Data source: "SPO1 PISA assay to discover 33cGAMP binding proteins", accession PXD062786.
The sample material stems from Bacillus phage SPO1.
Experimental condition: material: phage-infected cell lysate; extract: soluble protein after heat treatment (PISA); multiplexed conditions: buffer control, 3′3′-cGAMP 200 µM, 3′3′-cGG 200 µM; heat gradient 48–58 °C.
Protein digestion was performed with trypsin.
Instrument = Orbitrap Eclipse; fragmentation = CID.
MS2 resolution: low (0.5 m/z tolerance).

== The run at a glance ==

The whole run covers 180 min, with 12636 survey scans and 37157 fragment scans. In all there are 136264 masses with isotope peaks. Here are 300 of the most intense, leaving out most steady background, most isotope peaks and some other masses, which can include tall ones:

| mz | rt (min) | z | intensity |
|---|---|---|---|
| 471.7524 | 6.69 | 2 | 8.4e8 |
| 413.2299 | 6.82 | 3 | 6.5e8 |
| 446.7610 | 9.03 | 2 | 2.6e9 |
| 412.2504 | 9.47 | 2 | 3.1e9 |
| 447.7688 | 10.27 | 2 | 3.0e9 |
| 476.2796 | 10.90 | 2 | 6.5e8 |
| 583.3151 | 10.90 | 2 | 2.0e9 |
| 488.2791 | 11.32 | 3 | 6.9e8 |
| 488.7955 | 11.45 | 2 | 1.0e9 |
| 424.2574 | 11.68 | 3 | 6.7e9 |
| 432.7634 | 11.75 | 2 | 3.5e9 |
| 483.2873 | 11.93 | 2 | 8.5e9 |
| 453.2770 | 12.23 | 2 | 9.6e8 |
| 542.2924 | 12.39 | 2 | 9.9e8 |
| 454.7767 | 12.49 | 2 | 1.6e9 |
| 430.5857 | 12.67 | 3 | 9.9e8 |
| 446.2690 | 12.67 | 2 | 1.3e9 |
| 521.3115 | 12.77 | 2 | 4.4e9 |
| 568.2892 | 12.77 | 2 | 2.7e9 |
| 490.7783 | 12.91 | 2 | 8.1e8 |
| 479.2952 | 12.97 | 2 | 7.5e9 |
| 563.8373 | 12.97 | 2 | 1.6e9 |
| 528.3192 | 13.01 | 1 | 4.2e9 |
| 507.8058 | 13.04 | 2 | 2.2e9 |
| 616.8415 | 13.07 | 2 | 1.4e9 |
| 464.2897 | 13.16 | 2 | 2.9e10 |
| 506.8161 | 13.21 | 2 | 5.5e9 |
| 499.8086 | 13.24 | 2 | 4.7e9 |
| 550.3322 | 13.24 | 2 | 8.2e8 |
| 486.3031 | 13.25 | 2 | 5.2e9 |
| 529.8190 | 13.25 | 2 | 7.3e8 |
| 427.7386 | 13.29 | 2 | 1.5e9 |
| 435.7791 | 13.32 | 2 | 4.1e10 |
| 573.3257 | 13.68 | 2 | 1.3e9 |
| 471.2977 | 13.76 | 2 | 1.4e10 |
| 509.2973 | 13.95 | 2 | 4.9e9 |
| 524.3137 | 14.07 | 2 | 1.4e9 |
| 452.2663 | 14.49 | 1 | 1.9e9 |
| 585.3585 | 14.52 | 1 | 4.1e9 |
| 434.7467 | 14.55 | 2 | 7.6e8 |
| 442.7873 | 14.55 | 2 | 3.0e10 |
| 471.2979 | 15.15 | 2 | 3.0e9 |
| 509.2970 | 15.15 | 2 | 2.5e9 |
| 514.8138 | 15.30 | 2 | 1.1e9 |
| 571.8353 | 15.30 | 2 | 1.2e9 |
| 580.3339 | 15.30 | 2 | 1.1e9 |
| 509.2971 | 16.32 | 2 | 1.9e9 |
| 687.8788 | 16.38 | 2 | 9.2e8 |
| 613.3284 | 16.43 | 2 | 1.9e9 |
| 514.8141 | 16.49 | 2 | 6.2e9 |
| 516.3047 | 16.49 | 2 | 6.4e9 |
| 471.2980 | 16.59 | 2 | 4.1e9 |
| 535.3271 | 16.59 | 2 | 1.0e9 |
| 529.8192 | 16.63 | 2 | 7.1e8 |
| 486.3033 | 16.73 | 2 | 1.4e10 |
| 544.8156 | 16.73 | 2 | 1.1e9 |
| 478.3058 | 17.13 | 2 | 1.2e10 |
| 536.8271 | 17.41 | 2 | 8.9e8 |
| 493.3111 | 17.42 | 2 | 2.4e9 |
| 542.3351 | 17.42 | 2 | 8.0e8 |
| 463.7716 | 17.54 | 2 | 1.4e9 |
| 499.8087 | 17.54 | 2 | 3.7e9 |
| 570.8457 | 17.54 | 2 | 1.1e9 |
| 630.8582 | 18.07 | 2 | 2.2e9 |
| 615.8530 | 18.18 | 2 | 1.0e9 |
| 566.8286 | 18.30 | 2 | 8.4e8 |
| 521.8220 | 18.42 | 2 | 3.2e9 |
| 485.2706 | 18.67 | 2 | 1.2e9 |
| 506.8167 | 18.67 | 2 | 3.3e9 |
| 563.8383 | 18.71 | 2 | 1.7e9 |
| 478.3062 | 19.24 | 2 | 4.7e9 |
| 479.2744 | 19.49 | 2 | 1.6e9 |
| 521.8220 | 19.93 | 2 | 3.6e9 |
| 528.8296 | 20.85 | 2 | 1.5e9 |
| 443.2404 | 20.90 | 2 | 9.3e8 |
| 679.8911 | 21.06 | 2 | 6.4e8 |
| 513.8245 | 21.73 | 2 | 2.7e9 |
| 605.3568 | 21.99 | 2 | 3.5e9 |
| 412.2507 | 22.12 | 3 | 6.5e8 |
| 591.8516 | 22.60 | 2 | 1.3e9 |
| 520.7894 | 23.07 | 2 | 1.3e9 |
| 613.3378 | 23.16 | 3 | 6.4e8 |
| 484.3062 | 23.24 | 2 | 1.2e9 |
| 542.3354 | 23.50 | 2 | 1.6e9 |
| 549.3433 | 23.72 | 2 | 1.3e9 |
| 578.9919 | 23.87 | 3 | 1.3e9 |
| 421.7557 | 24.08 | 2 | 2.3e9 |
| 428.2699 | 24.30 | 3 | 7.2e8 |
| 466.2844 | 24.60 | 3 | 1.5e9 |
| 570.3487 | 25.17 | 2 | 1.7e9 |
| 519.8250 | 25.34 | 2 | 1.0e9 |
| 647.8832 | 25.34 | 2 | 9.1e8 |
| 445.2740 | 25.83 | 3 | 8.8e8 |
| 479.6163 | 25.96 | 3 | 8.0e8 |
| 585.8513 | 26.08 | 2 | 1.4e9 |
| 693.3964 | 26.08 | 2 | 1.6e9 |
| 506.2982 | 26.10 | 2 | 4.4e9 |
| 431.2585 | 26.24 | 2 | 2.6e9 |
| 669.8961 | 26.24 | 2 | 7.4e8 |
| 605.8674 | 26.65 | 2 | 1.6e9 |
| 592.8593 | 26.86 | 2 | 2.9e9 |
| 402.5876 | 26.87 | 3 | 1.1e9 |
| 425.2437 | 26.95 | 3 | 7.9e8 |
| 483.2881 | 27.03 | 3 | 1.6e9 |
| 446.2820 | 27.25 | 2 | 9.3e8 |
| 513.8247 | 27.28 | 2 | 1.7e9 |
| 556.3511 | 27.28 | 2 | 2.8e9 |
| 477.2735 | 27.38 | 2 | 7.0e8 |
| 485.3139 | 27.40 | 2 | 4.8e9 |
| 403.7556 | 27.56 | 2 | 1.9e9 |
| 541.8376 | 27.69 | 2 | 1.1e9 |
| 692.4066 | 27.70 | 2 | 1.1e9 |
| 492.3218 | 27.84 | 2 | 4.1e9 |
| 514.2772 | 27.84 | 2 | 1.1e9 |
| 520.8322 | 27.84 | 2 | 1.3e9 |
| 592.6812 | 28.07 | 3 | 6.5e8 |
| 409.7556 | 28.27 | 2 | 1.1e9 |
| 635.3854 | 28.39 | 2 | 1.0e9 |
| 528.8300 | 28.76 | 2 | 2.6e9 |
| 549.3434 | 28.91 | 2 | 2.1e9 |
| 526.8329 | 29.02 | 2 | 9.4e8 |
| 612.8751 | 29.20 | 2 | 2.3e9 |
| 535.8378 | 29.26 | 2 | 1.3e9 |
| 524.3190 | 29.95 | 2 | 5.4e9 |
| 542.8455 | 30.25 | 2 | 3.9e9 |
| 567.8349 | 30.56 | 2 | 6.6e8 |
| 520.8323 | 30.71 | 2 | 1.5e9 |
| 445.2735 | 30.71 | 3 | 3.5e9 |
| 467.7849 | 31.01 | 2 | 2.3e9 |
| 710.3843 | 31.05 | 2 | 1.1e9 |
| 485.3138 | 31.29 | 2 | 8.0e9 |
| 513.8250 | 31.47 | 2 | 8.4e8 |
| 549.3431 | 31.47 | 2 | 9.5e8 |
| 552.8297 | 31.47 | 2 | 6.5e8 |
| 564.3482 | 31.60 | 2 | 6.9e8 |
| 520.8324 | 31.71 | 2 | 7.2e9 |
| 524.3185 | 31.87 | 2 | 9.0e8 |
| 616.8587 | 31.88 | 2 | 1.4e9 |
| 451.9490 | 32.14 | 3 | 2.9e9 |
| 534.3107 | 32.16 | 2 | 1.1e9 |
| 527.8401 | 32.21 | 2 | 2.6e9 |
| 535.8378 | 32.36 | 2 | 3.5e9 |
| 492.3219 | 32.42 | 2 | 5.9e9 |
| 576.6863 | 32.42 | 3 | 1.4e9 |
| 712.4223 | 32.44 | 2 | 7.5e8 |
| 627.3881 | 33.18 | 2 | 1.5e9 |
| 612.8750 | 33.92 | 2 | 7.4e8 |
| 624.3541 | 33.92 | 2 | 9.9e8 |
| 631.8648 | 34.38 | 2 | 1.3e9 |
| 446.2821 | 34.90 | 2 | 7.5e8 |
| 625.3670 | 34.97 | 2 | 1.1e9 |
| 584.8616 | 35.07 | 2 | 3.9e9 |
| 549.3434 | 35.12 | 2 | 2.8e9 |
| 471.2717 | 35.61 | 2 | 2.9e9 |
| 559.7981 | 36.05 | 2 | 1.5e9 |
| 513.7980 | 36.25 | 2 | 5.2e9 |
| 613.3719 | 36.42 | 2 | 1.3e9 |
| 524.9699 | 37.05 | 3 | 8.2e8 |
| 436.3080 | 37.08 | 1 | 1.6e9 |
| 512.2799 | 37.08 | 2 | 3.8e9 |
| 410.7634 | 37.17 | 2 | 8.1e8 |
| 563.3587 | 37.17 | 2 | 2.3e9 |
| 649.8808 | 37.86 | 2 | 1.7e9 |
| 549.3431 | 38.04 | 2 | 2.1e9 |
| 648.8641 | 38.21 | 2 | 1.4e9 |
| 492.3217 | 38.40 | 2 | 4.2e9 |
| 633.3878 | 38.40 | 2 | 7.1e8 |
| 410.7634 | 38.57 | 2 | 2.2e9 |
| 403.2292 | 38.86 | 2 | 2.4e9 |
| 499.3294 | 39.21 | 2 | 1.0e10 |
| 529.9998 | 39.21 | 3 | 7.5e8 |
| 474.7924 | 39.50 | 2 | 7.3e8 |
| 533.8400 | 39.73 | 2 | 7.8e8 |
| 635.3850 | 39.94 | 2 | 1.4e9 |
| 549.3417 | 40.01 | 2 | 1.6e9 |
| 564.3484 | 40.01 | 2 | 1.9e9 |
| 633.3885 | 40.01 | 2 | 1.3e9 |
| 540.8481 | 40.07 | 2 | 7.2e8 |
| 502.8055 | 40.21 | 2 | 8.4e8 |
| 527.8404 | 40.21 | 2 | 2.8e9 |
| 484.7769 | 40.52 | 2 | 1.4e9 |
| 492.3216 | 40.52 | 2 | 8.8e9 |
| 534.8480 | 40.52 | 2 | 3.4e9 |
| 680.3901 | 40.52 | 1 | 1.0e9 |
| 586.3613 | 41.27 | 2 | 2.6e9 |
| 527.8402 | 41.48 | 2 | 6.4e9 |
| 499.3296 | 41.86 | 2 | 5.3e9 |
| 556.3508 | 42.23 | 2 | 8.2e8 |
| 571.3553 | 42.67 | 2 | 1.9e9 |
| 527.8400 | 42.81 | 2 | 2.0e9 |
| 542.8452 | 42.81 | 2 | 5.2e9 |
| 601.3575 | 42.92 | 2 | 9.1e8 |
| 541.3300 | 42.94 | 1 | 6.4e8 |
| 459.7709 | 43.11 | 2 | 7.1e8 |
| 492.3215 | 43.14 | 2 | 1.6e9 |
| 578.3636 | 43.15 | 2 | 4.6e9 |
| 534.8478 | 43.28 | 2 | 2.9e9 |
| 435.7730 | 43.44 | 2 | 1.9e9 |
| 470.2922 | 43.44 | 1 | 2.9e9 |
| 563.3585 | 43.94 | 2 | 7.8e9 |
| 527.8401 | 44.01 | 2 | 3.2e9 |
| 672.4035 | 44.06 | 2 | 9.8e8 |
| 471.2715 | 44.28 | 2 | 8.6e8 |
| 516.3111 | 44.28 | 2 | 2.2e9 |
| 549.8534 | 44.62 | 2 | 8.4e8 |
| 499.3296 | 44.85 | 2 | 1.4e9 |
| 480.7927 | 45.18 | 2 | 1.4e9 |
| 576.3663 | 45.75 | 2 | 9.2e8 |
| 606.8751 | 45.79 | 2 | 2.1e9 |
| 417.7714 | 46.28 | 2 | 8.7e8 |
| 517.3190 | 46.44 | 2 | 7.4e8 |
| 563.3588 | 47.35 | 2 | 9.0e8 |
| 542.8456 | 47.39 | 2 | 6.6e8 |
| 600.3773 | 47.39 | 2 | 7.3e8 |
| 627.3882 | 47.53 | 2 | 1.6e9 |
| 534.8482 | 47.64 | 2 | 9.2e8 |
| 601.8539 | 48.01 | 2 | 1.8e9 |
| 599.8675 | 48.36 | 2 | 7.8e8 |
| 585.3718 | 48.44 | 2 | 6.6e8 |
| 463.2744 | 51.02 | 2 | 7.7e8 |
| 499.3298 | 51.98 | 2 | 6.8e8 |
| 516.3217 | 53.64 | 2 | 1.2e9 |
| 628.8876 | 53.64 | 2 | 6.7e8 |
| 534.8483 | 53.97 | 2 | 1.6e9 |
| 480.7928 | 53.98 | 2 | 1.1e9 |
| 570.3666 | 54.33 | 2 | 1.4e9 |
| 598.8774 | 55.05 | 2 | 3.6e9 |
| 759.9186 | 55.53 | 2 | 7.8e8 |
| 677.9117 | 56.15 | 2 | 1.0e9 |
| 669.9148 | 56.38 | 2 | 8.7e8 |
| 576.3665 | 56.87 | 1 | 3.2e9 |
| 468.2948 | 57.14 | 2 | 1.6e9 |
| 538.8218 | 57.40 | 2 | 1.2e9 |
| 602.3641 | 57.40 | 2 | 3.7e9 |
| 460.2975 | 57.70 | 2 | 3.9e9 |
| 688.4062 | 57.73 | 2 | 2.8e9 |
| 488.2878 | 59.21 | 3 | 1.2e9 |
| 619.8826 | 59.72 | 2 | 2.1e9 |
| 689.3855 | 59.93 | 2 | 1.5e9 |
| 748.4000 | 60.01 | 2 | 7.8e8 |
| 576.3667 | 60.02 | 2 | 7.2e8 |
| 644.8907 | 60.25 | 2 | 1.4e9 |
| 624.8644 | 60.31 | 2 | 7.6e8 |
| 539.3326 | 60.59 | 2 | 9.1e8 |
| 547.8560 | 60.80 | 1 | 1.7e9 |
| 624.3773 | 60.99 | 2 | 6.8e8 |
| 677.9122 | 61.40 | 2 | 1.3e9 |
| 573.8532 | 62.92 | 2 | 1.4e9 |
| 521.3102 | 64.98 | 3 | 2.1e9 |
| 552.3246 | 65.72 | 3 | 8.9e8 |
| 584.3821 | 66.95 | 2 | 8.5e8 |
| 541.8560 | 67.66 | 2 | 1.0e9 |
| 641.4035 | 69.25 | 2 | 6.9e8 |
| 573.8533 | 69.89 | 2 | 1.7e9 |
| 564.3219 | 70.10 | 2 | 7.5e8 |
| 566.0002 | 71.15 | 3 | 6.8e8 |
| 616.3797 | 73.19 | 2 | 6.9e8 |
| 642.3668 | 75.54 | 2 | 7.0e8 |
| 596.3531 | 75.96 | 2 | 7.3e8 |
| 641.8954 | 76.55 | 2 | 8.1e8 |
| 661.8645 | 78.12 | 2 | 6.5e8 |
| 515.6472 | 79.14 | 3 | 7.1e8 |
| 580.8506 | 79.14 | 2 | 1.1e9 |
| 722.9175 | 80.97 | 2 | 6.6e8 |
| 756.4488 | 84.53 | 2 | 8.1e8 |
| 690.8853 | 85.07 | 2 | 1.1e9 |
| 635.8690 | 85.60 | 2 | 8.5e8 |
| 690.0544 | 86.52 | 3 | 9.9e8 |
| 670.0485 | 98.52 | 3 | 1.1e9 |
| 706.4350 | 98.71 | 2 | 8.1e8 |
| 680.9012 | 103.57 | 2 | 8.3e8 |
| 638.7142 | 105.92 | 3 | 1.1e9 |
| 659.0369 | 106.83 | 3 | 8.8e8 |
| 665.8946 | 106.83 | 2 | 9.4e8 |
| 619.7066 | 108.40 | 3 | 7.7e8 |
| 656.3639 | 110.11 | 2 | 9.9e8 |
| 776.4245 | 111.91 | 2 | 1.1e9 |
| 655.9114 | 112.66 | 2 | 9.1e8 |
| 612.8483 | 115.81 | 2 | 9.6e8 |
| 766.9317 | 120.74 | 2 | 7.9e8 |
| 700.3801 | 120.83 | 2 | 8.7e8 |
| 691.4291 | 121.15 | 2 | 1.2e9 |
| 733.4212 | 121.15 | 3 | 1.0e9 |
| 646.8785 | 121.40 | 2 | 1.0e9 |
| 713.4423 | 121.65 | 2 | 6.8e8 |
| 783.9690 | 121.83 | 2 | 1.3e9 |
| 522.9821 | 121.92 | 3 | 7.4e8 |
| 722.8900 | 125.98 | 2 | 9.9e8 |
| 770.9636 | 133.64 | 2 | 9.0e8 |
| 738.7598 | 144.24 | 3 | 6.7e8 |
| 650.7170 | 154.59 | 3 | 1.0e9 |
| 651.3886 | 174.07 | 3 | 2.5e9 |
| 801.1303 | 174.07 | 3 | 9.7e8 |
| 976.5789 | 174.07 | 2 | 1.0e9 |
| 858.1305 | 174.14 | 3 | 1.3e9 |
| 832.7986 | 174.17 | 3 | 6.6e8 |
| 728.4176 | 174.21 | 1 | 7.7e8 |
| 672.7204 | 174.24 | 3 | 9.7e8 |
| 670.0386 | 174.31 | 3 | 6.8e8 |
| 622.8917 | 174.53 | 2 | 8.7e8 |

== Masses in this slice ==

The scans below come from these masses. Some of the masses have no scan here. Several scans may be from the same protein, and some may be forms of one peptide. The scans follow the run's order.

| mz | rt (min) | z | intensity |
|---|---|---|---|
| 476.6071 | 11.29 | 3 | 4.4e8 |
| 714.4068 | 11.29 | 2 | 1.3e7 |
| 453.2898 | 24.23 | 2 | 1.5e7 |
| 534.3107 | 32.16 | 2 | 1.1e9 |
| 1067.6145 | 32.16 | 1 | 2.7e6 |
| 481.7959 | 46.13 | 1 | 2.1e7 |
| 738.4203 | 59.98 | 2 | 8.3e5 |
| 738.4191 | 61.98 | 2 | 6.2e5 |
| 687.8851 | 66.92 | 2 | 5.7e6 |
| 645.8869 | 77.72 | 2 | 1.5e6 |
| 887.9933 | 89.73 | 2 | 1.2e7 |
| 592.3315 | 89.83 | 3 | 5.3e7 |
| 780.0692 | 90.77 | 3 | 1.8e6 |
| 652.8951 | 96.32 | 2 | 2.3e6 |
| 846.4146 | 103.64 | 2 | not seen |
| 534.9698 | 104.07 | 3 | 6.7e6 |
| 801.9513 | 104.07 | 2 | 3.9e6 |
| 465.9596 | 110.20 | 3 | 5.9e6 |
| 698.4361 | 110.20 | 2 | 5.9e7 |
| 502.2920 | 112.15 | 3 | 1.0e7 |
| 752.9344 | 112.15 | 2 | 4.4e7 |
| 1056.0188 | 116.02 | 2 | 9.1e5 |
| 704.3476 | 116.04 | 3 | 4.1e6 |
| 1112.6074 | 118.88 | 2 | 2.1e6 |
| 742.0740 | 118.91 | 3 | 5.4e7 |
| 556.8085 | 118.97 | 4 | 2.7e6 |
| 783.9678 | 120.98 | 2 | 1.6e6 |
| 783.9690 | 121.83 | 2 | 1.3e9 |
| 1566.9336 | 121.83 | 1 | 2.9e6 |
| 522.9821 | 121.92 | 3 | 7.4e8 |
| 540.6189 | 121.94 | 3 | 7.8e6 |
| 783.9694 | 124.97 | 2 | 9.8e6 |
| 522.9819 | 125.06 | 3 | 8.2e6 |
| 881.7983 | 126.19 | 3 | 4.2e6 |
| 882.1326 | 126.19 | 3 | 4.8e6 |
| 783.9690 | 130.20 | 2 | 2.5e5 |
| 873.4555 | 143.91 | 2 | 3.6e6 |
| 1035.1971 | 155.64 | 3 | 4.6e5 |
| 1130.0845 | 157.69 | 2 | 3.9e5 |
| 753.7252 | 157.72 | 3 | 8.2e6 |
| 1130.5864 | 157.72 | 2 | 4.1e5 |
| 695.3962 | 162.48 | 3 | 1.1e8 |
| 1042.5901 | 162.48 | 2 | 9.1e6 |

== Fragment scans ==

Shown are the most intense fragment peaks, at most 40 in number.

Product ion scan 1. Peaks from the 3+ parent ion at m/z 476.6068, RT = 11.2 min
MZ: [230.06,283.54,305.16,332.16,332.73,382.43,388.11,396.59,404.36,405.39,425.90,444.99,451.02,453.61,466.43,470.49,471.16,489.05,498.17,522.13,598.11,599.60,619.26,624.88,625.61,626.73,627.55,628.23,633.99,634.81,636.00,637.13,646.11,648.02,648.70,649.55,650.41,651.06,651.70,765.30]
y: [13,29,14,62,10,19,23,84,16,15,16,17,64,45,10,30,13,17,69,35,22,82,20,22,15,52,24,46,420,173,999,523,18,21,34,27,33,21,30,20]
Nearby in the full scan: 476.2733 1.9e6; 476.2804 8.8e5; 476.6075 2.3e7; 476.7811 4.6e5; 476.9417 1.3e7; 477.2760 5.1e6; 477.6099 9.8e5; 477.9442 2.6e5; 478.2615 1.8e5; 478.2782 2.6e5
Identified fragments: 636.00 y(3); 637.13 y(3) iso1; 396.59 b(4)++; 451.02 y(1); 332.16 b(3)++; 453.61 b(5)++; 522.13 y(2); 765.30 y(4)
Possible sequences:
#1 (tmtpro)-SRDENAK(tmtpro) | 90%
Protein: Gp32.4 (32.4, B6V2K1)

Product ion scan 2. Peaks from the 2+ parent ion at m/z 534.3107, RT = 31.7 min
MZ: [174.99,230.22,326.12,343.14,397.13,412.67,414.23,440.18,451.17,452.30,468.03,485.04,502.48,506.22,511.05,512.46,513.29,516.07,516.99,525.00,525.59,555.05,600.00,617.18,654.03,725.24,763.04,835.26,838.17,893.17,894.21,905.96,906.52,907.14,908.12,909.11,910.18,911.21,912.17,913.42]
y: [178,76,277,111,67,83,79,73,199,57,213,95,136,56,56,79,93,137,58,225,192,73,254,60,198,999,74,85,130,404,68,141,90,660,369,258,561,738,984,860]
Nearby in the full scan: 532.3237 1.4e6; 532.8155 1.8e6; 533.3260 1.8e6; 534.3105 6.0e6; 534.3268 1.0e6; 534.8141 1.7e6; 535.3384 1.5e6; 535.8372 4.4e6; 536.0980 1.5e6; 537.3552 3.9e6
Identified fragments: 725.24 b(4); 893.17 b(6); 326.12 y(3)-NH3; 600.00 y(6); 525.00 parent-H2O++; 468.03 b(1); 654.03 b(3); 174.99 y(1); 343.14 y(3); 513.29 y(5); 414.23 y(4); 440.18 a(1); 555.05 b(2); 894.21 b(6) iso1; 397.13 y(4)-NH3
Possible sequences:
#1 (tmtpro)-YSVAPAR | 98%
Protein: Gp32.4 (32.4, B6V2K1)

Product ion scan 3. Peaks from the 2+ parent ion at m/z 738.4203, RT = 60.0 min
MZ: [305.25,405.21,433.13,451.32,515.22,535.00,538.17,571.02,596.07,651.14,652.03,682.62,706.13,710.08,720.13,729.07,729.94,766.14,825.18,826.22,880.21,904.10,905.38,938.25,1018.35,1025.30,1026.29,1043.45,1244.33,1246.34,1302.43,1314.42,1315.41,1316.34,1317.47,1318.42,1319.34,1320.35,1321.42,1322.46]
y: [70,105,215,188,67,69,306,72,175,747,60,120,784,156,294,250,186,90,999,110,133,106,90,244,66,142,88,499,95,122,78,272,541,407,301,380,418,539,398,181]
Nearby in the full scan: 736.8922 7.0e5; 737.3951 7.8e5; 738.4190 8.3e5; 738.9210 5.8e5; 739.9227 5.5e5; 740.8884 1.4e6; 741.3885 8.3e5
Identified fragments: 825.18 b(4); 651.14 y(3); 1043.45 y(6); 538.17 y(2); 729.07 parent-H2O++; 938.25 b(5); 433.13 b(1); 451.32 y(1); 596.07 b(2); 710.08 b(3); 1025.30 b(6); 880.21 y(5); 826.22 b(4) iso1; 405.21 a(1); 766.14 y(4); 1026.29 b(6) iso1; 652.03 y(3) iso1
Possible sequences:
#1 (tmtpro)-QYNDLSK(tmtpro) | 99%
Protein: Gp32.4 (32.4, B6V2K1)

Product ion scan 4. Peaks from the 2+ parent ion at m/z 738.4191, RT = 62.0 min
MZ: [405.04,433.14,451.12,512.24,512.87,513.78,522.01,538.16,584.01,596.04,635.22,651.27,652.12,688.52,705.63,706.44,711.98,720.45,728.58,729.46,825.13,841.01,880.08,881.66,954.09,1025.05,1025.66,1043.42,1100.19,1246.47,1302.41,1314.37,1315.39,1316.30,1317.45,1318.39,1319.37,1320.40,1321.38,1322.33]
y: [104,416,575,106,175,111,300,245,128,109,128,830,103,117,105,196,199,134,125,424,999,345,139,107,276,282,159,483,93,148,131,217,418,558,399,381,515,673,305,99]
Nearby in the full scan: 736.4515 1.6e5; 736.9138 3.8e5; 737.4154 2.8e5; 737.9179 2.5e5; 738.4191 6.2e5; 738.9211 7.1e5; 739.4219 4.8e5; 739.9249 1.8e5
The same precursor as scan 3, but 2 min later. The peaks in common include that scan's b(1), b(2), b(4), y(1), y(2), y(3) and y(6).
Identified fragments: 825.13 b(4); 651.27 y(3); 451.12 y(1); 1043.42 y(6); 729.46 parent-H2O++; 433.14 b(1); 538.16 y(2); 596.04 b(2); 405.04 a(1); 652.12 y(3) iso1
Possible sequences:
#1 (tmtpro)-QYNDLSK(tmtpro) | 95%
Protein: Gp32.4 (32.4, B6V2K1)

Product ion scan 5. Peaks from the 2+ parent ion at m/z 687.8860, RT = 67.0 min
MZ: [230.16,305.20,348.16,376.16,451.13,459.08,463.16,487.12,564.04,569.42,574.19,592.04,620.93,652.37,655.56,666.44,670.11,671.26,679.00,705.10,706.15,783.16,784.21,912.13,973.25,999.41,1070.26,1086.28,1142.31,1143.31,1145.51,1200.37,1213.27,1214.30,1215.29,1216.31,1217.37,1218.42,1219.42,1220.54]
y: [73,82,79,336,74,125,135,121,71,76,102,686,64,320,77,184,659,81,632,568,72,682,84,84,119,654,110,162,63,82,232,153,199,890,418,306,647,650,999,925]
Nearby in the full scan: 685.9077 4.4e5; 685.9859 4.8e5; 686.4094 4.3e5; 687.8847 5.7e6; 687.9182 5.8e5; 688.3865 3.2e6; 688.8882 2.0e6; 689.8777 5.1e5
Identified fragments: 592.04 b(3); 783.16 y(8); 670.11 y(7); 999.41 y(10); 679.00 parent-H2O++; 705.10 b(4); 376.16 b(1); 1086.28 b(8); 1200.37 b(10); 463.16 b(2); 459.08 y(5); 973.25 b(7); 574.19 b(3)-H2O; 912.13 y(9); 1143.31 b(9); 671.26 y(7) iso1; 348.16 a(1); 230.16 y(5)++; 706.15 b(4) iso1; 564.04 a(3)
Possible sequences:
#1 (tmtpro)-ASELPNGIGGR | 99%

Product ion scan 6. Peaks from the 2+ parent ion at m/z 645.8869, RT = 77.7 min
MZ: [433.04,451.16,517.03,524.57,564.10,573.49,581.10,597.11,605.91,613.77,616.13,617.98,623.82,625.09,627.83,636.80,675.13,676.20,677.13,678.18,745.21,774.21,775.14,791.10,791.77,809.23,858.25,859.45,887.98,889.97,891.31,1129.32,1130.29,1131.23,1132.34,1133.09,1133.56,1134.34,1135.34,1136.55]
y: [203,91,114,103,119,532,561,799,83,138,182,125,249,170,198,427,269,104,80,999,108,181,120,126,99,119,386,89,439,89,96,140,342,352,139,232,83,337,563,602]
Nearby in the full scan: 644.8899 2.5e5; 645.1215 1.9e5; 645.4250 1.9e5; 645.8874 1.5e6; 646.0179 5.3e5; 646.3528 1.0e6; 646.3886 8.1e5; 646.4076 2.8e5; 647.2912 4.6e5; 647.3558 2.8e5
Identified fragments: 636.80 parent-H2O++; 858.25 y(8); 675.13 b(3); 433.04 b(1); 616.13 y(6); 774.21 b(4); 517.03 y(5); 745.21 y(7); 676.20 b(3) iso1; 859.45 y(8) iso1
Possible sequences:
#1 (tmtpro)-QIEVIGTAR | 98%

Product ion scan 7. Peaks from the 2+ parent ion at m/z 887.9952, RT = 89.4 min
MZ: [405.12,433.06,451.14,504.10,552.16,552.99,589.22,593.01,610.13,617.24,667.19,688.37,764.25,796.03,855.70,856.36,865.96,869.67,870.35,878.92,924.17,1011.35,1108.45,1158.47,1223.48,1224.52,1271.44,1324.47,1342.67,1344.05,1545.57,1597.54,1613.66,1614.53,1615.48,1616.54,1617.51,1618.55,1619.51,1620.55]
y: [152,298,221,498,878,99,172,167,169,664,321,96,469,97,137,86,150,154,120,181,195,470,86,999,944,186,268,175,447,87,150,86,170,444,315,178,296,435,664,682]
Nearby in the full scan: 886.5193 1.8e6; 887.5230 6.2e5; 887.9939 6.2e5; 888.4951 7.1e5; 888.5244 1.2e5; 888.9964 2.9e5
Identified fragments: 1158.47 y(7); 1223.48 b(8); 552.16 y(2); 617.24 b(3); 504.10 b(2); 1011.35 y(6); 764.25 b(4); 1342.67 y(9); 667.19 y(3); 433.06 b(1); 1271.44 y(8); 451.14 y(1); 924.17 y(5); 1224.52 b(8) iso1; 878.92 parent-H2O++; 1324.47 b(9); 589.22 a(3); 405.12 a(1); 552.99 y(2) iso1; 1108.45 b(7)
Possible sequences:
#1 (tmtpro)-QAIFSQEDTK(tmtpro) | 99%

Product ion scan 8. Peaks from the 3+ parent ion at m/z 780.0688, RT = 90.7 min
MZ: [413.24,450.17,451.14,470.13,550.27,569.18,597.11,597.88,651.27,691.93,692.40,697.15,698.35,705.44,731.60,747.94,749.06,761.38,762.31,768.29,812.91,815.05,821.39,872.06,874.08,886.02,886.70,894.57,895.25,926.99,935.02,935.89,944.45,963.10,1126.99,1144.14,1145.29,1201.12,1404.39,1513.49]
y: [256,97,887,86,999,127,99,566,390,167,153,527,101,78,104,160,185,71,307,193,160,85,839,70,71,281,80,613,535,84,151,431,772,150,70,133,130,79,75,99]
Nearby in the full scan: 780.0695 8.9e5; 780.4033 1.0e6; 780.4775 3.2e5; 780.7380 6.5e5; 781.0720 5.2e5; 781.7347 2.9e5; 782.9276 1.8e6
Identified fragments: 550.27 y(2); 451.14 y(1); 821.39 b(17)++; 944.45 b(19)++; 894.57 b(18)++; 597.88 y(8)++; 697.15 y(3); 762.31 y(12)++; 886.02 b(18)-H2O++; 413.24 b(4) or y(4)++; 963.10 y(16)++; 1144.14 b(12); 569.18 y(7)++; 1513.49 b(16); 597.11 b(6)-NH3; 470.13 y(5)++; 815.05 b(8); 1201.12 b(13); 705.44 y(10)++; 872.06 b(9)
Possible sequences:
#1 LEGLSNNSGGSQGPTNQFVK(tmtpro) | 99%
Protein: Gp32.4 (32.4, B6V2K1)

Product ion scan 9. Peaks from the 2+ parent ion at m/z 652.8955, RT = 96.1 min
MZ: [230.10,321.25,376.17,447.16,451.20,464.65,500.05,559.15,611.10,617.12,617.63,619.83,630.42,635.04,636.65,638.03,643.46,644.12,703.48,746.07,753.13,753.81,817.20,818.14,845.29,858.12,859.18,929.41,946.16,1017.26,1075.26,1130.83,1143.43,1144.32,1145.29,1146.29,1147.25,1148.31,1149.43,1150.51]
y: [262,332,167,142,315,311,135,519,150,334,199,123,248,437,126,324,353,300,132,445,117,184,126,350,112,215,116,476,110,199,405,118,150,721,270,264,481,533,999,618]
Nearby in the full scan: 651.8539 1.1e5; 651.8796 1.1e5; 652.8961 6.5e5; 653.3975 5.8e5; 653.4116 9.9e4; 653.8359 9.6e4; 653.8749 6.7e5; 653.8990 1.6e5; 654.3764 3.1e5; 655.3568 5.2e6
Identified fragments: 559.15 y(5); 929.41 y(9); 746.07 b(5); 643.46 parent-H2O++; 617.12 b(4); 858.12 y(8); 1017.26 b(8); 376.17 b(1); 447.16 b(2); 817.20 a(6); 859.18 y(8) iso1; 845.29 b(6); 946.16 b(7)
Possible sequences:
#1 (tmtpro)-AAGLEVTAIR | 99%

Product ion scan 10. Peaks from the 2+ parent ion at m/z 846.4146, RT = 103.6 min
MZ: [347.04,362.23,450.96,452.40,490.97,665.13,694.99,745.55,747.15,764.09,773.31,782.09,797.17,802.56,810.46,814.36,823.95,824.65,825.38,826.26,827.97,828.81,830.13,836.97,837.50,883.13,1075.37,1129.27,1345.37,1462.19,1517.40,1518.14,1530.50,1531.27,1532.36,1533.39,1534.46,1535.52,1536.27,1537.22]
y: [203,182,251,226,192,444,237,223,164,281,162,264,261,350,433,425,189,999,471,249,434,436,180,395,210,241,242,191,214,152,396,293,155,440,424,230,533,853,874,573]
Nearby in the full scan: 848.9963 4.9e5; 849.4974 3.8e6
Identified fragments: 1517.40 b(12); 836.97 parent-H2O++; 883.13 b(6); 694.99 b(4); 1345.37 b(10); 347.04 y(3); 490.97 b(2); 1129.27 b(8); 362.23 b(1)
Possible sequences:
#1 (tmtpro)-GEGFTSFVSEGDR | 90%

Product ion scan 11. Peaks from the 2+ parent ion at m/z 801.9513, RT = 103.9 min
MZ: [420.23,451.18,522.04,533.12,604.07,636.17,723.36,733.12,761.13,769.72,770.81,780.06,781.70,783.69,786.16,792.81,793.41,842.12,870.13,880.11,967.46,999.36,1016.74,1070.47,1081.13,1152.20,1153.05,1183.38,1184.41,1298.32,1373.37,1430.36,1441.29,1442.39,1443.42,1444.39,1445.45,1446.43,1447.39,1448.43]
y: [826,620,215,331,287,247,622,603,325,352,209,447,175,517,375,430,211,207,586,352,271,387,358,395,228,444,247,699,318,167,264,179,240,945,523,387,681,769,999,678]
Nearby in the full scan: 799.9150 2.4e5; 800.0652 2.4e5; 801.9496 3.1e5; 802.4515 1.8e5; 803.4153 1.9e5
Identified fragments: 420.23 b(1); 1183.38 y(8); 723.36 y(4); 451.18 y(1); 733.12 b(4); 870.13 y(5); 1152.20 b(8); 792.81 parent-H2O++; 1070.47 y(7); 999.36 y(6); 880.11 b(5); 533.12 b(2); 1184.41 y(8) iso1; 604.07 b(3); 967.46 b(6); 636.17 y(3); 1153.05 b(8) iso1; 1081.13 b(7); 522.04 y(2)
Possible sequences:
#1 (tmtpro)-DLAEFSNAK(tmtpro) | 99%
Protein: Gp32.4 (32.4, B6V2K1)

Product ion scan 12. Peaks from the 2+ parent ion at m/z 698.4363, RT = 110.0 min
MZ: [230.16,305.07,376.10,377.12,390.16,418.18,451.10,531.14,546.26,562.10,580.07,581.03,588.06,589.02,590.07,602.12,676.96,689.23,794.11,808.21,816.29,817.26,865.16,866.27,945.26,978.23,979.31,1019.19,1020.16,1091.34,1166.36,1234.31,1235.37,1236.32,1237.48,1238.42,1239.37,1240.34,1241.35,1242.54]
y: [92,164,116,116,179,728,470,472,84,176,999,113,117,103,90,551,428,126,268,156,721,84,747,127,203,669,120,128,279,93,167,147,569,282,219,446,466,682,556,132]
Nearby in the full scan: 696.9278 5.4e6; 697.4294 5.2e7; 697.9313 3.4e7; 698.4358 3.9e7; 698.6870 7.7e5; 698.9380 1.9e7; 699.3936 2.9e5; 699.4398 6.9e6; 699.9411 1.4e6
Identified fragments: 580.07 y(2); 865.16 y(5); 418.18 b(1); 816.29 b(5); 978.23 y(6); 602.12 b(3); 531.14 b(2); 451.10 y(1); 794.11 y(4); 945.26 b(6); 390.16 a(1); 562.10 y(2)-H2O; 866.27 y(5) iso1; 689.23 parent-H2O++; 979.31 y(6) iso1; 581.03 y(2) iso1; 817.26 b(5) iso1
Possible sequences:
#1 (tmtpro)-LIAVDEK(tmtpro) | 95%

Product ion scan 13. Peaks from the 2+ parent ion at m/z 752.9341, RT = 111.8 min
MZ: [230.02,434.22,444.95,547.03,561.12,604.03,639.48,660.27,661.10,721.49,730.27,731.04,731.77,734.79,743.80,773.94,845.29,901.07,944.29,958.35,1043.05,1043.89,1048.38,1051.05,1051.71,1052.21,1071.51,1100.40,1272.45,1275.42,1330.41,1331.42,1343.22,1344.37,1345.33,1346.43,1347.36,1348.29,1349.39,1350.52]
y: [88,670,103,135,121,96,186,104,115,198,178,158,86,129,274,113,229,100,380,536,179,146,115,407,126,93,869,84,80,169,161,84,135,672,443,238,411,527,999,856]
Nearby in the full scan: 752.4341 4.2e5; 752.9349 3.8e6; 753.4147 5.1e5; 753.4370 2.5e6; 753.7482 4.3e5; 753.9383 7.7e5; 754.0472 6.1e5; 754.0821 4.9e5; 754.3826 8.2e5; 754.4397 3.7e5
Identified fragments: 1071.51 y(11); 434.22 b(1); 958.35 y(10); 944.29 b(7); 743.80 parent-H2O++; 845.29 b(6); 1330.41 b(11); 547.03 b(2); 561.12 y(5); 661.10 b(4); 660.27 y(6); 444.95 y(4)-NH3; 604.03 b(3); 1331.42 b(11) iso1; 1100.40 b(9)
Possible sequences:
#1 (tmtpro)-ELGGLAVVGTER | 99%

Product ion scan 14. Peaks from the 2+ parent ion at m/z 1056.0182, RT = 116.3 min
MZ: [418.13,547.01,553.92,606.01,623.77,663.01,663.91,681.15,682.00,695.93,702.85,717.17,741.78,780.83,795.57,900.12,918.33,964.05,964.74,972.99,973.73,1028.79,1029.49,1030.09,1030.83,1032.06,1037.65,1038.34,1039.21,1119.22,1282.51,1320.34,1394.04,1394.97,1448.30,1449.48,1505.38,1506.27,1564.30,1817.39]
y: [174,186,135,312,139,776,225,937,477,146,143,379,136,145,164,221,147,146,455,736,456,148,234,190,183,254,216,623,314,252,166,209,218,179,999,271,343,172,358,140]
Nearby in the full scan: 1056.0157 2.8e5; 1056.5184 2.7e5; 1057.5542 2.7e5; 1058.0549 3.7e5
Identified fragments: 1448.30 b(12); 663.01 y(6); 717.17 b(4); 1564.30 y(16); 1505.38 b(13); 606.01 y(5); 1449.48 b(12) iso1; 1119.22 b(8); 663.91 y(6) iso1; 900.12 b(6)-H2O; 1320.34 b(11); 547.01 b(2); 418.13 b(1); 1506.27 b(13) iso1; 918.33 b(6)
Possible sequences:
#1 (tmtpro)-LEGLSNNSGGSQGPTNQF | 85%
#2 none of these | 15%
Protein: Gp32.4 (32.4, B6V2K1)

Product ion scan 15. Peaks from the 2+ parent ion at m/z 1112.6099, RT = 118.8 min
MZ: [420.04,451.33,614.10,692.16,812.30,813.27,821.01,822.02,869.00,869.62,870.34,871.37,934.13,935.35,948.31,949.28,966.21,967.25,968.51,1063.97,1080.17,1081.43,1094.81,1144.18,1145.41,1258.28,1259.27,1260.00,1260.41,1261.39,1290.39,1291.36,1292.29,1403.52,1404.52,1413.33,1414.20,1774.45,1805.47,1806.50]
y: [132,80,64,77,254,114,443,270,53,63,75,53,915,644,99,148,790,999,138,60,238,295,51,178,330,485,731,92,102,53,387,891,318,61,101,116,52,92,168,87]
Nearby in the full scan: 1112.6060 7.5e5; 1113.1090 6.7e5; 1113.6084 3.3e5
Identified fragments: 934.13 b(7); 966.21 y(6); 1258.28 b(10); 821.01 b(6); 1290.39 y(9); 822.02 b(6) iso1; 812.30 y(4); 1080.17 y(7); 1144.18 b(9); 949.28 y(6)-NH3; 420.04 b(1); 813.27 y(4) iso1; 948.31 y(6)-H2O; 692.16 b(5); 614.10 y(2); 1403.52 y(10)
Possible sequences:
#1 (tmtpro)-DGSGAELPINPGPTYK(tmtpro) | 99%

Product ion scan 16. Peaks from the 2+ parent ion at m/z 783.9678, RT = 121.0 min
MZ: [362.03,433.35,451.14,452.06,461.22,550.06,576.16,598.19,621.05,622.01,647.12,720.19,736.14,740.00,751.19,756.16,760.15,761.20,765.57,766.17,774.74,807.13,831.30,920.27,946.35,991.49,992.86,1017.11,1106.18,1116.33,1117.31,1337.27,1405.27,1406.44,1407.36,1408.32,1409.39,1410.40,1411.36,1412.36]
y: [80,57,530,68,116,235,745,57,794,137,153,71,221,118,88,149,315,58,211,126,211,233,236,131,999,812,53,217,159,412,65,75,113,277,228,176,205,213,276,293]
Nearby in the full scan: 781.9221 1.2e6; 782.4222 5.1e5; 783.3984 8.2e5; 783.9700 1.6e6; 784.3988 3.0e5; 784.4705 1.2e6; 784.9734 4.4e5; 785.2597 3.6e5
Identified fragments: 946.35 b(7); 991.49 y(7); 621.05 y(3); 576.16 b(3); 451.14 y(1); 1116.33 b(9); 760.15 b(5); 831.30 b(6); 550.06 y(2); 807.13 y(5); 736.14 y(4); 1017.11 b(8); 774.74 parent-H2O++; 1106.18 y(8); 647.12 b(4); 622.01 y(3) iso1; 920.27 y(6); 461.22 b(2); 362.03 b(1); 452.06 y(1) iso1; 1117.31 b(9) iso1; 761.20 b(5) iso1
Possible sequences:
#1 (tmtpro)-GVDALADAVK(tmtpro) | 99%

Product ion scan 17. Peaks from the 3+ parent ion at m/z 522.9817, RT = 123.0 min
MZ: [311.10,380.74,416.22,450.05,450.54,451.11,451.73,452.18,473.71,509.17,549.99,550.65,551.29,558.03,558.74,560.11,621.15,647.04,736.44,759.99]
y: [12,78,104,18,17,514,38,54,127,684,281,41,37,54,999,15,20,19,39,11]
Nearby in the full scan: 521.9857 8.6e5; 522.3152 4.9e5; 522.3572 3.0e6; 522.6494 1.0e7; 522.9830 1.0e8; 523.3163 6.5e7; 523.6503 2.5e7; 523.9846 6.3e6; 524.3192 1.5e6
Identified fragments: 558.74 b(9)++; 509.17 b(8)++; 451.11 y(1); 549.99 y(2) or b(9)-H2O++; 473.71 b(7)++; 416.22 b(6)++; 380.74 b(5)++; 558.03 b(3)-H2O; 736.44 y(4); 451.73 y(6)-H2O++
Possible sequences:
#1 (tmtpro)-GVDALADAVK(tmtpro) | 99%

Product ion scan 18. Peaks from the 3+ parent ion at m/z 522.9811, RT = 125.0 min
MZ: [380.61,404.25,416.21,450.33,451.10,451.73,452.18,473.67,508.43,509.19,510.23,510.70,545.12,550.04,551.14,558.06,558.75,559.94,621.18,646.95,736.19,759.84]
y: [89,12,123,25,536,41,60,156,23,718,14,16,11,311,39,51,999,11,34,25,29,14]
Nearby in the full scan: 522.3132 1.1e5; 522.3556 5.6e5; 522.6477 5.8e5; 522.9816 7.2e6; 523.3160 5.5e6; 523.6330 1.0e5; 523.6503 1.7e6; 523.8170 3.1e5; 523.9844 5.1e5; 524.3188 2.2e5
The same neutral mass as scan 16, at another charge, but 4 min later. The peaks in common include scan 16's b(4), y(1), y(2), y(3) and y(4).
Identified fragments: 558.75 b(9)++; 509.19 b(8)++; 451.10 y(1); 550.04 y(2); 473.67 b(7)++; 416.21 b(6)++; 380.61 b(5)++; 558.06 b(3)-H2O; 451.73 y(6)-H2O++; 551.14 y(2) iso1; 621.18 y(3); 736.19 y(4); 646.95 b(4)
Possible sequences:
#1 (tmtpro)-GVDALADAVK(tmtpro) | 99%

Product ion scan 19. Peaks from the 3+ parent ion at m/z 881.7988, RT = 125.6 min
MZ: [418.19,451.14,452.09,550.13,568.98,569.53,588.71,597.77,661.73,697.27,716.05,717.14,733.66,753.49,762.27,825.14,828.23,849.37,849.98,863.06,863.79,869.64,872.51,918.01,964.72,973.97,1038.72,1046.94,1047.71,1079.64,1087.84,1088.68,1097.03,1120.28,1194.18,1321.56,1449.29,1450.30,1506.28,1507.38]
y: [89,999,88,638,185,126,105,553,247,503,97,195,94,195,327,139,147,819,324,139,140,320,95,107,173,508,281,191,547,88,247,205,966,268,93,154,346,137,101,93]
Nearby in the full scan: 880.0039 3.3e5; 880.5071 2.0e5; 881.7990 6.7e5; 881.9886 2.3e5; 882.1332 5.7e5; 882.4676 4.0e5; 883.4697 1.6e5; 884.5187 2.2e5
Relative to scan 8, the neutral mass is about 305.19 Da heavier. The peaks in common include that scan's y(1), y(2), y(3), y(8)++ and y(12)++. Moved by the same mass, divided by the ion's charge: that scan's b(8) to 1120.28, b(12) to 1449.29, b(17)++ to 973.97, b(19)++ to 1097.03.
Identified fragments: 451.14 y(1); 1097.03 b(19)++; 550.13 y(2); 597.77 y(8)++; 1047.71 b(18)++; 973.97 b(17)++; 697.27 y(3); 1449.29 b(12); 762.27 y(12)++; 1120.28 b(8); 661.73 y(9)++ or b(11)++; 1087.84 b(19)-H2O++; 717.14 b(4); 964.72 b(17)-H2O++; 1321.56 b(11); 863.06 y(14)++; 825.14 y(4); 1450.30 b(12) iso1; 716.05 b(12)-H2O++; 733.66 y(11)++; 418.19 b(1); 452.09 y(1) iso1
Possible sequences:
#1 (tmtpro)-LEGLSN(deam)NSGGSQGPTNQFVK(tmtpro) | 50%
#2 (tmtpro)-LEGLSNN(deam)SGGSQGPTNQFVK(tmtpro) | 40%
Protein: Gp32.4 (32.4, B6V2K1)

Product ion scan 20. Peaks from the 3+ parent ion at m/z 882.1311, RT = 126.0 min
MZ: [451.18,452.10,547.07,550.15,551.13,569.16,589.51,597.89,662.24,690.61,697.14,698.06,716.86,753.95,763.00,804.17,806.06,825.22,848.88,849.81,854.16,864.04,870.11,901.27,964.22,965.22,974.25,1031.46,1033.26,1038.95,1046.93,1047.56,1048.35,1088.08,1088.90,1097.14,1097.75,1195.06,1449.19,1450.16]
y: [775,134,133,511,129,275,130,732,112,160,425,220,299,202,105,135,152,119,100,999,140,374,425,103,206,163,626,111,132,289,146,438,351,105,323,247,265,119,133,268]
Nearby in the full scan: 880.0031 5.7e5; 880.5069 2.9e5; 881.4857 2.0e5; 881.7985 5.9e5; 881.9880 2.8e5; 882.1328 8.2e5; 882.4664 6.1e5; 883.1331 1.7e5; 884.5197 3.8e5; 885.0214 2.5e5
Identified fragments: 451.18 y(1); 597.89 y(8)++; 974.25 b(17)++; 550.15 y(2); 1047.56 b(18)++; 697.14 y(3); 569.16 y(7)++; 1097.14 b(19)++; 698.06 y(3) iso1; 964.22 y(16)++; 806.06 y(13)++; 804.17 b(5); 452.10 y(1) iso1; 547.07 b(2); 1033.26 b(7); 551.13 y(2) iso1; 825.22 y(4); 1088.08 b(19)-H2O++
Possible sequences:
#1 (tmtpro)-LEGLSN(deam)NSGGSQGPTNQFVK(tmtpro) picked at isotope +1 | 45%
#2 (tmtpro)-LEGLSNN(deam)SGGSQGPTNQFVK(tmtpro) picked at isotope +1 | 40%
#3 (tmtpro)-LEGLSNNSGGSQ(deam)GPTNQFVK(tmtpro) picked at isotope +1 | 5%
Protein: Gp32.4 (32.4, B6V2K1)

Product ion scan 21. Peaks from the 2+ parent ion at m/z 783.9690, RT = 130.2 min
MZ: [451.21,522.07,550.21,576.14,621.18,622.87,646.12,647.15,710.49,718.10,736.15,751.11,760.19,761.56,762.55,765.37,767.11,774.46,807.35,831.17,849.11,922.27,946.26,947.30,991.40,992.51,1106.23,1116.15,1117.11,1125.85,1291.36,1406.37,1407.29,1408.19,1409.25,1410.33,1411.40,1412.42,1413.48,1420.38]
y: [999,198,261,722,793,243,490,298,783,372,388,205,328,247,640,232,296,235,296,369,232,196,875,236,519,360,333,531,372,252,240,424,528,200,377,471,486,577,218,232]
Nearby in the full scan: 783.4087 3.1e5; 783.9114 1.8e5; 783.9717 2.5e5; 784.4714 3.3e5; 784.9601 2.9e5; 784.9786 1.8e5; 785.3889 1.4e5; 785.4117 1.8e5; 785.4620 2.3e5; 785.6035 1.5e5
Same neutral mass as scan 18, in a different charge state, but 5 min later. The peaks in common include scan 18's y(1), y(2), y(3) and y(4).
Identified fragments: 451.21 y(1); 946.26 b(7); 621.18 y(3); 576.14 b(3); 991.40 y(7); 736.15 y(4); 831.17 b(6); 992.51 y(7) iso1; 1106.23 y(8); 760.19 b(5); 807.35 y(5); 550.21 y(2); 947.30 b(7) iso1
Possible sequences:
#1 (tmtpro)-GVDALADAVK(tmtpro) | 99%

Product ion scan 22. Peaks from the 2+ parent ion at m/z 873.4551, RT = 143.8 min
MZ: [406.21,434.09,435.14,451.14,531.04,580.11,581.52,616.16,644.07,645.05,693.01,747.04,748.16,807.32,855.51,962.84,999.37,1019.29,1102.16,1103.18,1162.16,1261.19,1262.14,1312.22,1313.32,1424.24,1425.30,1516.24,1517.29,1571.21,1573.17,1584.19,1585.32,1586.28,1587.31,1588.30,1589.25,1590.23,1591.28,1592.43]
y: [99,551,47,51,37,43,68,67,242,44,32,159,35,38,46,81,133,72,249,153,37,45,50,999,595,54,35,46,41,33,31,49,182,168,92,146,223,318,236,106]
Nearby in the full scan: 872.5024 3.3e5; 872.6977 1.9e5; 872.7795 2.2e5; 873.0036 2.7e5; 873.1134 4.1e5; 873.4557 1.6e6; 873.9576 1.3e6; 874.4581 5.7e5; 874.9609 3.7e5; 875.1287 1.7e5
Identified fragments: 1312.22 y(10); 1313.32 y(10) iso1; 434.09 b(1); 1102.16 y(8); 644.07 b(3); 747.04 y(5); 1103.18 y(8) iso1; 999.37 b(6); 406.21 a(1); 616.16 a(3); 1424.24 b(9); 435.14 b(1) iso1; 1261.19 b(8); 645.05 b(3) iso1; 531.04 b(2); 1162.16 b(7); 748.16 y(5) iso1; 1425.30 b(9) iso1
Possible sequences:
#1 (tmtpro)-EPLPEEYVYFR | 99%

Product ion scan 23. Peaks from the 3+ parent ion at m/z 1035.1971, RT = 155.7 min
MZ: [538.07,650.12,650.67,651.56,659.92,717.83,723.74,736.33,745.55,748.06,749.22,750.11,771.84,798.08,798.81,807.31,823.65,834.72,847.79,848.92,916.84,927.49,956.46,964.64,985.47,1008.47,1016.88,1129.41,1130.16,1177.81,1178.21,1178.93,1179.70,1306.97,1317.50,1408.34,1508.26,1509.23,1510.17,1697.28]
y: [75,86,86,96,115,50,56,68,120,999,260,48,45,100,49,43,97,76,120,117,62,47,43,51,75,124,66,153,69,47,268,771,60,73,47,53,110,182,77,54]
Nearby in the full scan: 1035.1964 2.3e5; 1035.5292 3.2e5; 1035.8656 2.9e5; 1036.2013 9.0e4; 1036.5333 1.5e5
Identified fragments: 748.06 y(4); 1178.93 b(18)++; 749.22 y(4) iso1; 1129.41 b(17)++; 798.08 y(11)++; 651.56 y(3)
Possible sequences:
#1 (tmtpro)-QLNPSFEGETTPM(ox)EDM(ox)LVPISK(tmtpro) | 99%

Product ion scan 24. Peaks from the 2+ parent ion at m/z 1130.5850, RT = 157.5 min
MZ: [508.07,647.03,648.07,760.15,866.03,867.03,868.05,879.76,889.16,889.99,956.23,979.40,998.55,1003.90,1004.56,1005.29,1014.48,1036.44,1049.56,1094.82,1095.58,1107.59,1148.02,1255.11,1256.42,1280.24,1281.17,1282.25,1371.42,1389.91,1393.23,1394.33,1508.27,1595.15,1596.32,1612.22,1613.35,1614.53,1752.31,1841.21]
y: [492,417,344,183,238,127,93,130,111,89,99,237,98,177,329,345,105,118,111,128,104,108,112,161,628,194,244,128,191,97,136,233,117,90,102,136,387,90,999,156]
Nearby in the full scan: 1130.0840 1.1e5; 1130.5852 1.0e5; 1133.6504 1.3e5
Identified fragments: 508.07 y(2); 647.03 b(3); 1004.56 b(6); 866.03 y(5); 979.40 y(6); 1280.24 b(8); 760.15 b(4); 1393.23 b(9); 867.03 y(5) iso1; 889.16 b(5)
Possible sequences:
#1 (tmtpro)-NIDLEDFELNEDGK(tmtpro) picked at isotope +1 | 99%
Protein: Gp32.4 (32.4, B6V2K1)

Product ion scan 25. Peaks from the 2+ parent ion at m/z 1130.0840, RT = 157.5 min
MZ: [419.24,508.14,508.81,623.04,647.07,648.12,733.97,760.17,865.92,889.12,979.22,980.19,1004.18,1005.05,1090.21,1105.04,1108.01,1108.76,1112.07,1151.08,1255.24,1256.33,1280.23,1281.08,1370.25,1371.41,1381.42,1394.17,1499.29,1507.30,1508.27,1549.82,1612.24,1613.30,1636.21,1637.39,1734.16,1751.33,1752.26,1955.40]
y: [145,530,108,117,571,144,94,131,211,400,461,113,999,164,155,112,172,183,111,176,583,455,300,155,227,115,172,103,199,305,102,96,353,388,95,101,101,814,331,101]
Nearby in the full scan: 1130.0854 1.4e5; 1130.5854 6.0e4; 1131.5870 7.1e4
Identified fragments: 1004.18 b(6); 1255.24 y(8); 647.07 b(3); 508.14 y(2); 979.22 y(6); 1256.33 y(8) iso1; 889.12 b(5); 1507.30 b(10); 1280.23 b(8); 1370.25 y(9); 1499.29 y(10); 1005.05 b(6) iso1; 1281.08 b(8) iso1; 1090.21 y(7)-H2O; 419.24 b(1); 648.12 b(3) iso1; 760.17 b(4); 623.04 y(3); 1371.41 y(9) iso1; 980.19 y(6) iso1; 1508.27 b(10) iso1; 733.97 y(4)-H2O
Possible sequences:
#1 (tmtpro)-NIDLEDFELNEDGK(tmtpro) | 99%
Protein: Gp32.4 (32.4, B6V2K1)

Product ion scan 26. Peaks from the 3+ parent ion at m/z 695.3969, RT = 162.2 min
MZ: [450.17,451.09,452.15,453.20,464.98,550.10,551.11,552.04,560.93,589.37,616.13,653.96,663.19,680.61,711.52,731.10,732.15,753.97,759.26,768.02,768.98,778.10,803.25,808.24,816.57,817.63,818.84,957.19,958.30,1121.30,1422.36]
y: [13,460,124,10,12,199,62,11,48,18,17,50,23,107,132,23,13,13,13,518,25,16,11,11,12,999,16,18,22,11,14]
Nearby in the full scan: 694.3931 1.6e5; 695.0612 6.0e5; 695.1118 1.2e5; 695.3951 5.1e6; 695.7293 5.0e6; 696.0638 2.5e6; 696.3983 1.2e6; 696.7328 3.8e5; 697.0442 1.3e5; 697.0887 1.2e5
Identified fragments: 817.63 b(12)++; 768.02 b(11)++; 451.09 y(1); 550.10 y(2); 711.52 b(10)++; 452.15 y(1) iso1; 551.11 y(2) iso1; 653.96 b(9)++; 560.93 b(7)++; 663.19 y(3); 731.10 b(4); 616.13 b(3); 732.15 b(4) iso1
Possible sequences:
#1 (tmtpro)-LVVDPEYGEDLVK(tmtpro) | 99%
Protein: Gp32.4 (32.4, B6V2K1)

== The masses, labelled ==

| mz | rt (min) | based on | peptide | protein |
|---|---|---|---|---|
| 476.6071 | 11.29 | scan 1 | (tmtpro)-SRDENAK(tmtpro) | Gp32.4 (B6V2K1) |
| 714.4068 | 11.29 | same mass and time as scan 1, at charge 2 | (tmtpro)-SRDENAK(tmtpro) | Gp32.4 (B6V2K1) |
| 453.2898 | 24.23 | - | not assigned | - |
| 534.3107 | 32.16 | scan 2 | (tmtpro)-YSVAPAR | Gp32.4 (B6V2K1) |
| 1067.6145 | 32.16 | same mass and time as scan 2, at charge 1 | (tmtpro)-YSVAPAR | Gp32.4 (B6V2K1) |
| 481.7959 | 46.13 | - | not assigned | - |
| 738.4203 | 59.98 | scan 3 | (tmtpro)-QYNDLSK(tmtpro) | Gp32.4 (B6V2K1) |
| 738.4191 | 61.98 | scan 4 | (tmtpro)-QYNDLSK(tmtpro) | Gp32.4 (B6V2K1) |
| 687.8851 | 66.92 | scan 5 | (tmtpro)-ASELPNGIGGR | - |
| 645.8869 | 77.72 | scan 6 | (tmtpro)-QIEVIGTAR | - |
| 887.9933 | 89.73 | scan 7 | (tmtpro)-QAIFSQEDTK(tmtpro) | - |
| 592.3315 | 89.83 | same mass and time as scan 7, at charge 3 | (tmtpro)-QAIFSQEDTK(tmtpro) | - |
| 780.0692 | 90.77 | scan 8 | LEGLSNNSGGSQGPTNQFVK(tmtpro) | Gp32.4 (B6V2K1) |
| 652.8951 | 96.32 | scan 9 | (tmtpro)-AAGLEVTAIR | - |
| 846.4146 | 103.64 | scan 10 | (tmtpro)-GEGFTSFVSEGDR | - |
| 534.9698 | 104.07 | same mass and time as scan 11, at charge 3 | (tmtpro)-DLAEFSNAK(tmtpro) | Gp32.4 (B6V2K1) |
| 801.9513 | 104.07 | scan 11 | (tmtpro)-DLAEFSNAK(tmtpro) | Gp32.4 (B6V2K1) |
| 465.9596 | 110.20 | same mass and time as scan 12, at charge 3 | (tmtpro)-LIAVDEK(tmtpro) | - |
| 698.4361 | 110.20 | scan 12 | (tmtpro)-LIAVDEK(tmtpro) | - |
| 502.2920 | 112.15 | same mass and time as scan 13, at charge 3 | (tmtpro)-ELGGLAVVGTER | - |
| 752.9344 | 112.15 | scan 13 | (tmtpro)-ELGGLAVVGTER | - |
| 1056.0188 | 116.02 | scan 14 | (tmtpro)-LEGLSNNSGGSQGPTNQF | Gp32.4 (B6V2K1) |
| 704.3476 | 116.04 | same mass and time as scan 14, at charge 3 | (tmtpro)-LEGLSNNSGGSQGPTNQF | Gp32.4 (B6V2K1) |
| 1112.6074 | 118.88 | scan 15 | (tmtpro)-DGSGAELPINPGPTYK(tmtpro) | - |
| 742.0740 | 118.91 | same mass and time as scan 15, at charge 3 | (tmtpro)-DGSGAELPINPGPTYK(tmtpro) | - |
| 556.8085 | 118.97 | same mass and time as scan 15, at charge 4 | (tmtpro)-DGSGAELPINPGPTYK(tmtpro) | - |
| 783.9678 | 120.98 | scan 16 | (tmtpro)-GVDALADAVK(tmtpro) | - |
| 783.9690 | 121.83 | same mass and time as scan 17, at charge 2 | (tmtpro)-GVDALADAVK(tmtpro) | - |
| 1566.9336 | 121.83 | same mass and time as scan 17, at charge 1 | (tmtpro)-GVDALADAVK(tmtpro) | - |
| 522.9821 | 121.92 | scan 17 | (tmtpro)-GVDALADAVK(tmtpro) | - |
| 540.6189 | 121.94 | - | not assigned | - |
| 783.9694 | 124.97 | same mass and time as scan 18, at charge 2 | (tmtpro)-GVDALADAVK(tmtpro) | - |
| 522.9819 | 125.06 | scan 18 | (tmtpro)-GVDALADAVK(tmtpro) | - |
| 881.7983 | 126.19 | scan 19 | (tmtpro)-LEGLSN(deam)NSGGSQGPTNQFVK(tmtpro) (site uncertain) | Gp32.4 (B6V2K1) |
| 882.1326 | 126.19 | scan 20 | (tmtpro)-LEGLSN(deam)NSGGSQGPTNQFVK(tmtpro) picked at isotope +1 (uncertain) | Gp32.4 (B6V2K1) |
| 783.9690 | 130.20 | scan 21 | (tmtpro)-GVDALADAVK(tmtpro) | - |
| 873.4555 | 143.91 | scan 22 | (tmtpro)-EPLPEEYVYFR | - |
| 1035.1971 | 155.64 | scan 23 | (tmtpro)-QLNPSFEGETTPM(ox)EDM(ox)LVPISK(tmtpro) | - |
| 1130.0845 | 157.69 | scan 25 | (tmtpro)-NIDLEDFELNEDGK(tmtpro) | Gp32.4 (B6V2K1) |
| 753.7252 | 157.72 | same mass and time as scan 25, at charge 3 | (tmtpro)-NIDLEDFELNEDGK(tmtpro) | Gp32.4 (B6V2K1) |
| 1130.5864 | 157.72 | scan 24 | (tmtpro)-NIDLEDFELNEDGK(tmtpro) picked at isotope +1 | Gp32.4 (B6V2K1) |
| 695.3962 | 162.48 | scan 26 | (tmtpro)-LVVDPEYGEDLVK(tmtpro) | Gp32.4 (B6V2K1) |
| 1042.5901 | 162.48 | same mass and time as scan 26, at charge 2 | (tmtpro)-LVVDPEYGEDLVK(tmtpro) | Gp32.4 (B6V2K1) |

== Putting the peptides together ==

- Scans 1, 2, 3, 4, 8, 11, 14, 19, 20, 24, 25 and 26: 8 peptides of Gp32.4 (32.4, B6V2K1). These scans cover residues 12-31, 80-86, 95-101, 128-141, 171-183, 204-210 and 235-243 of its 329 residues.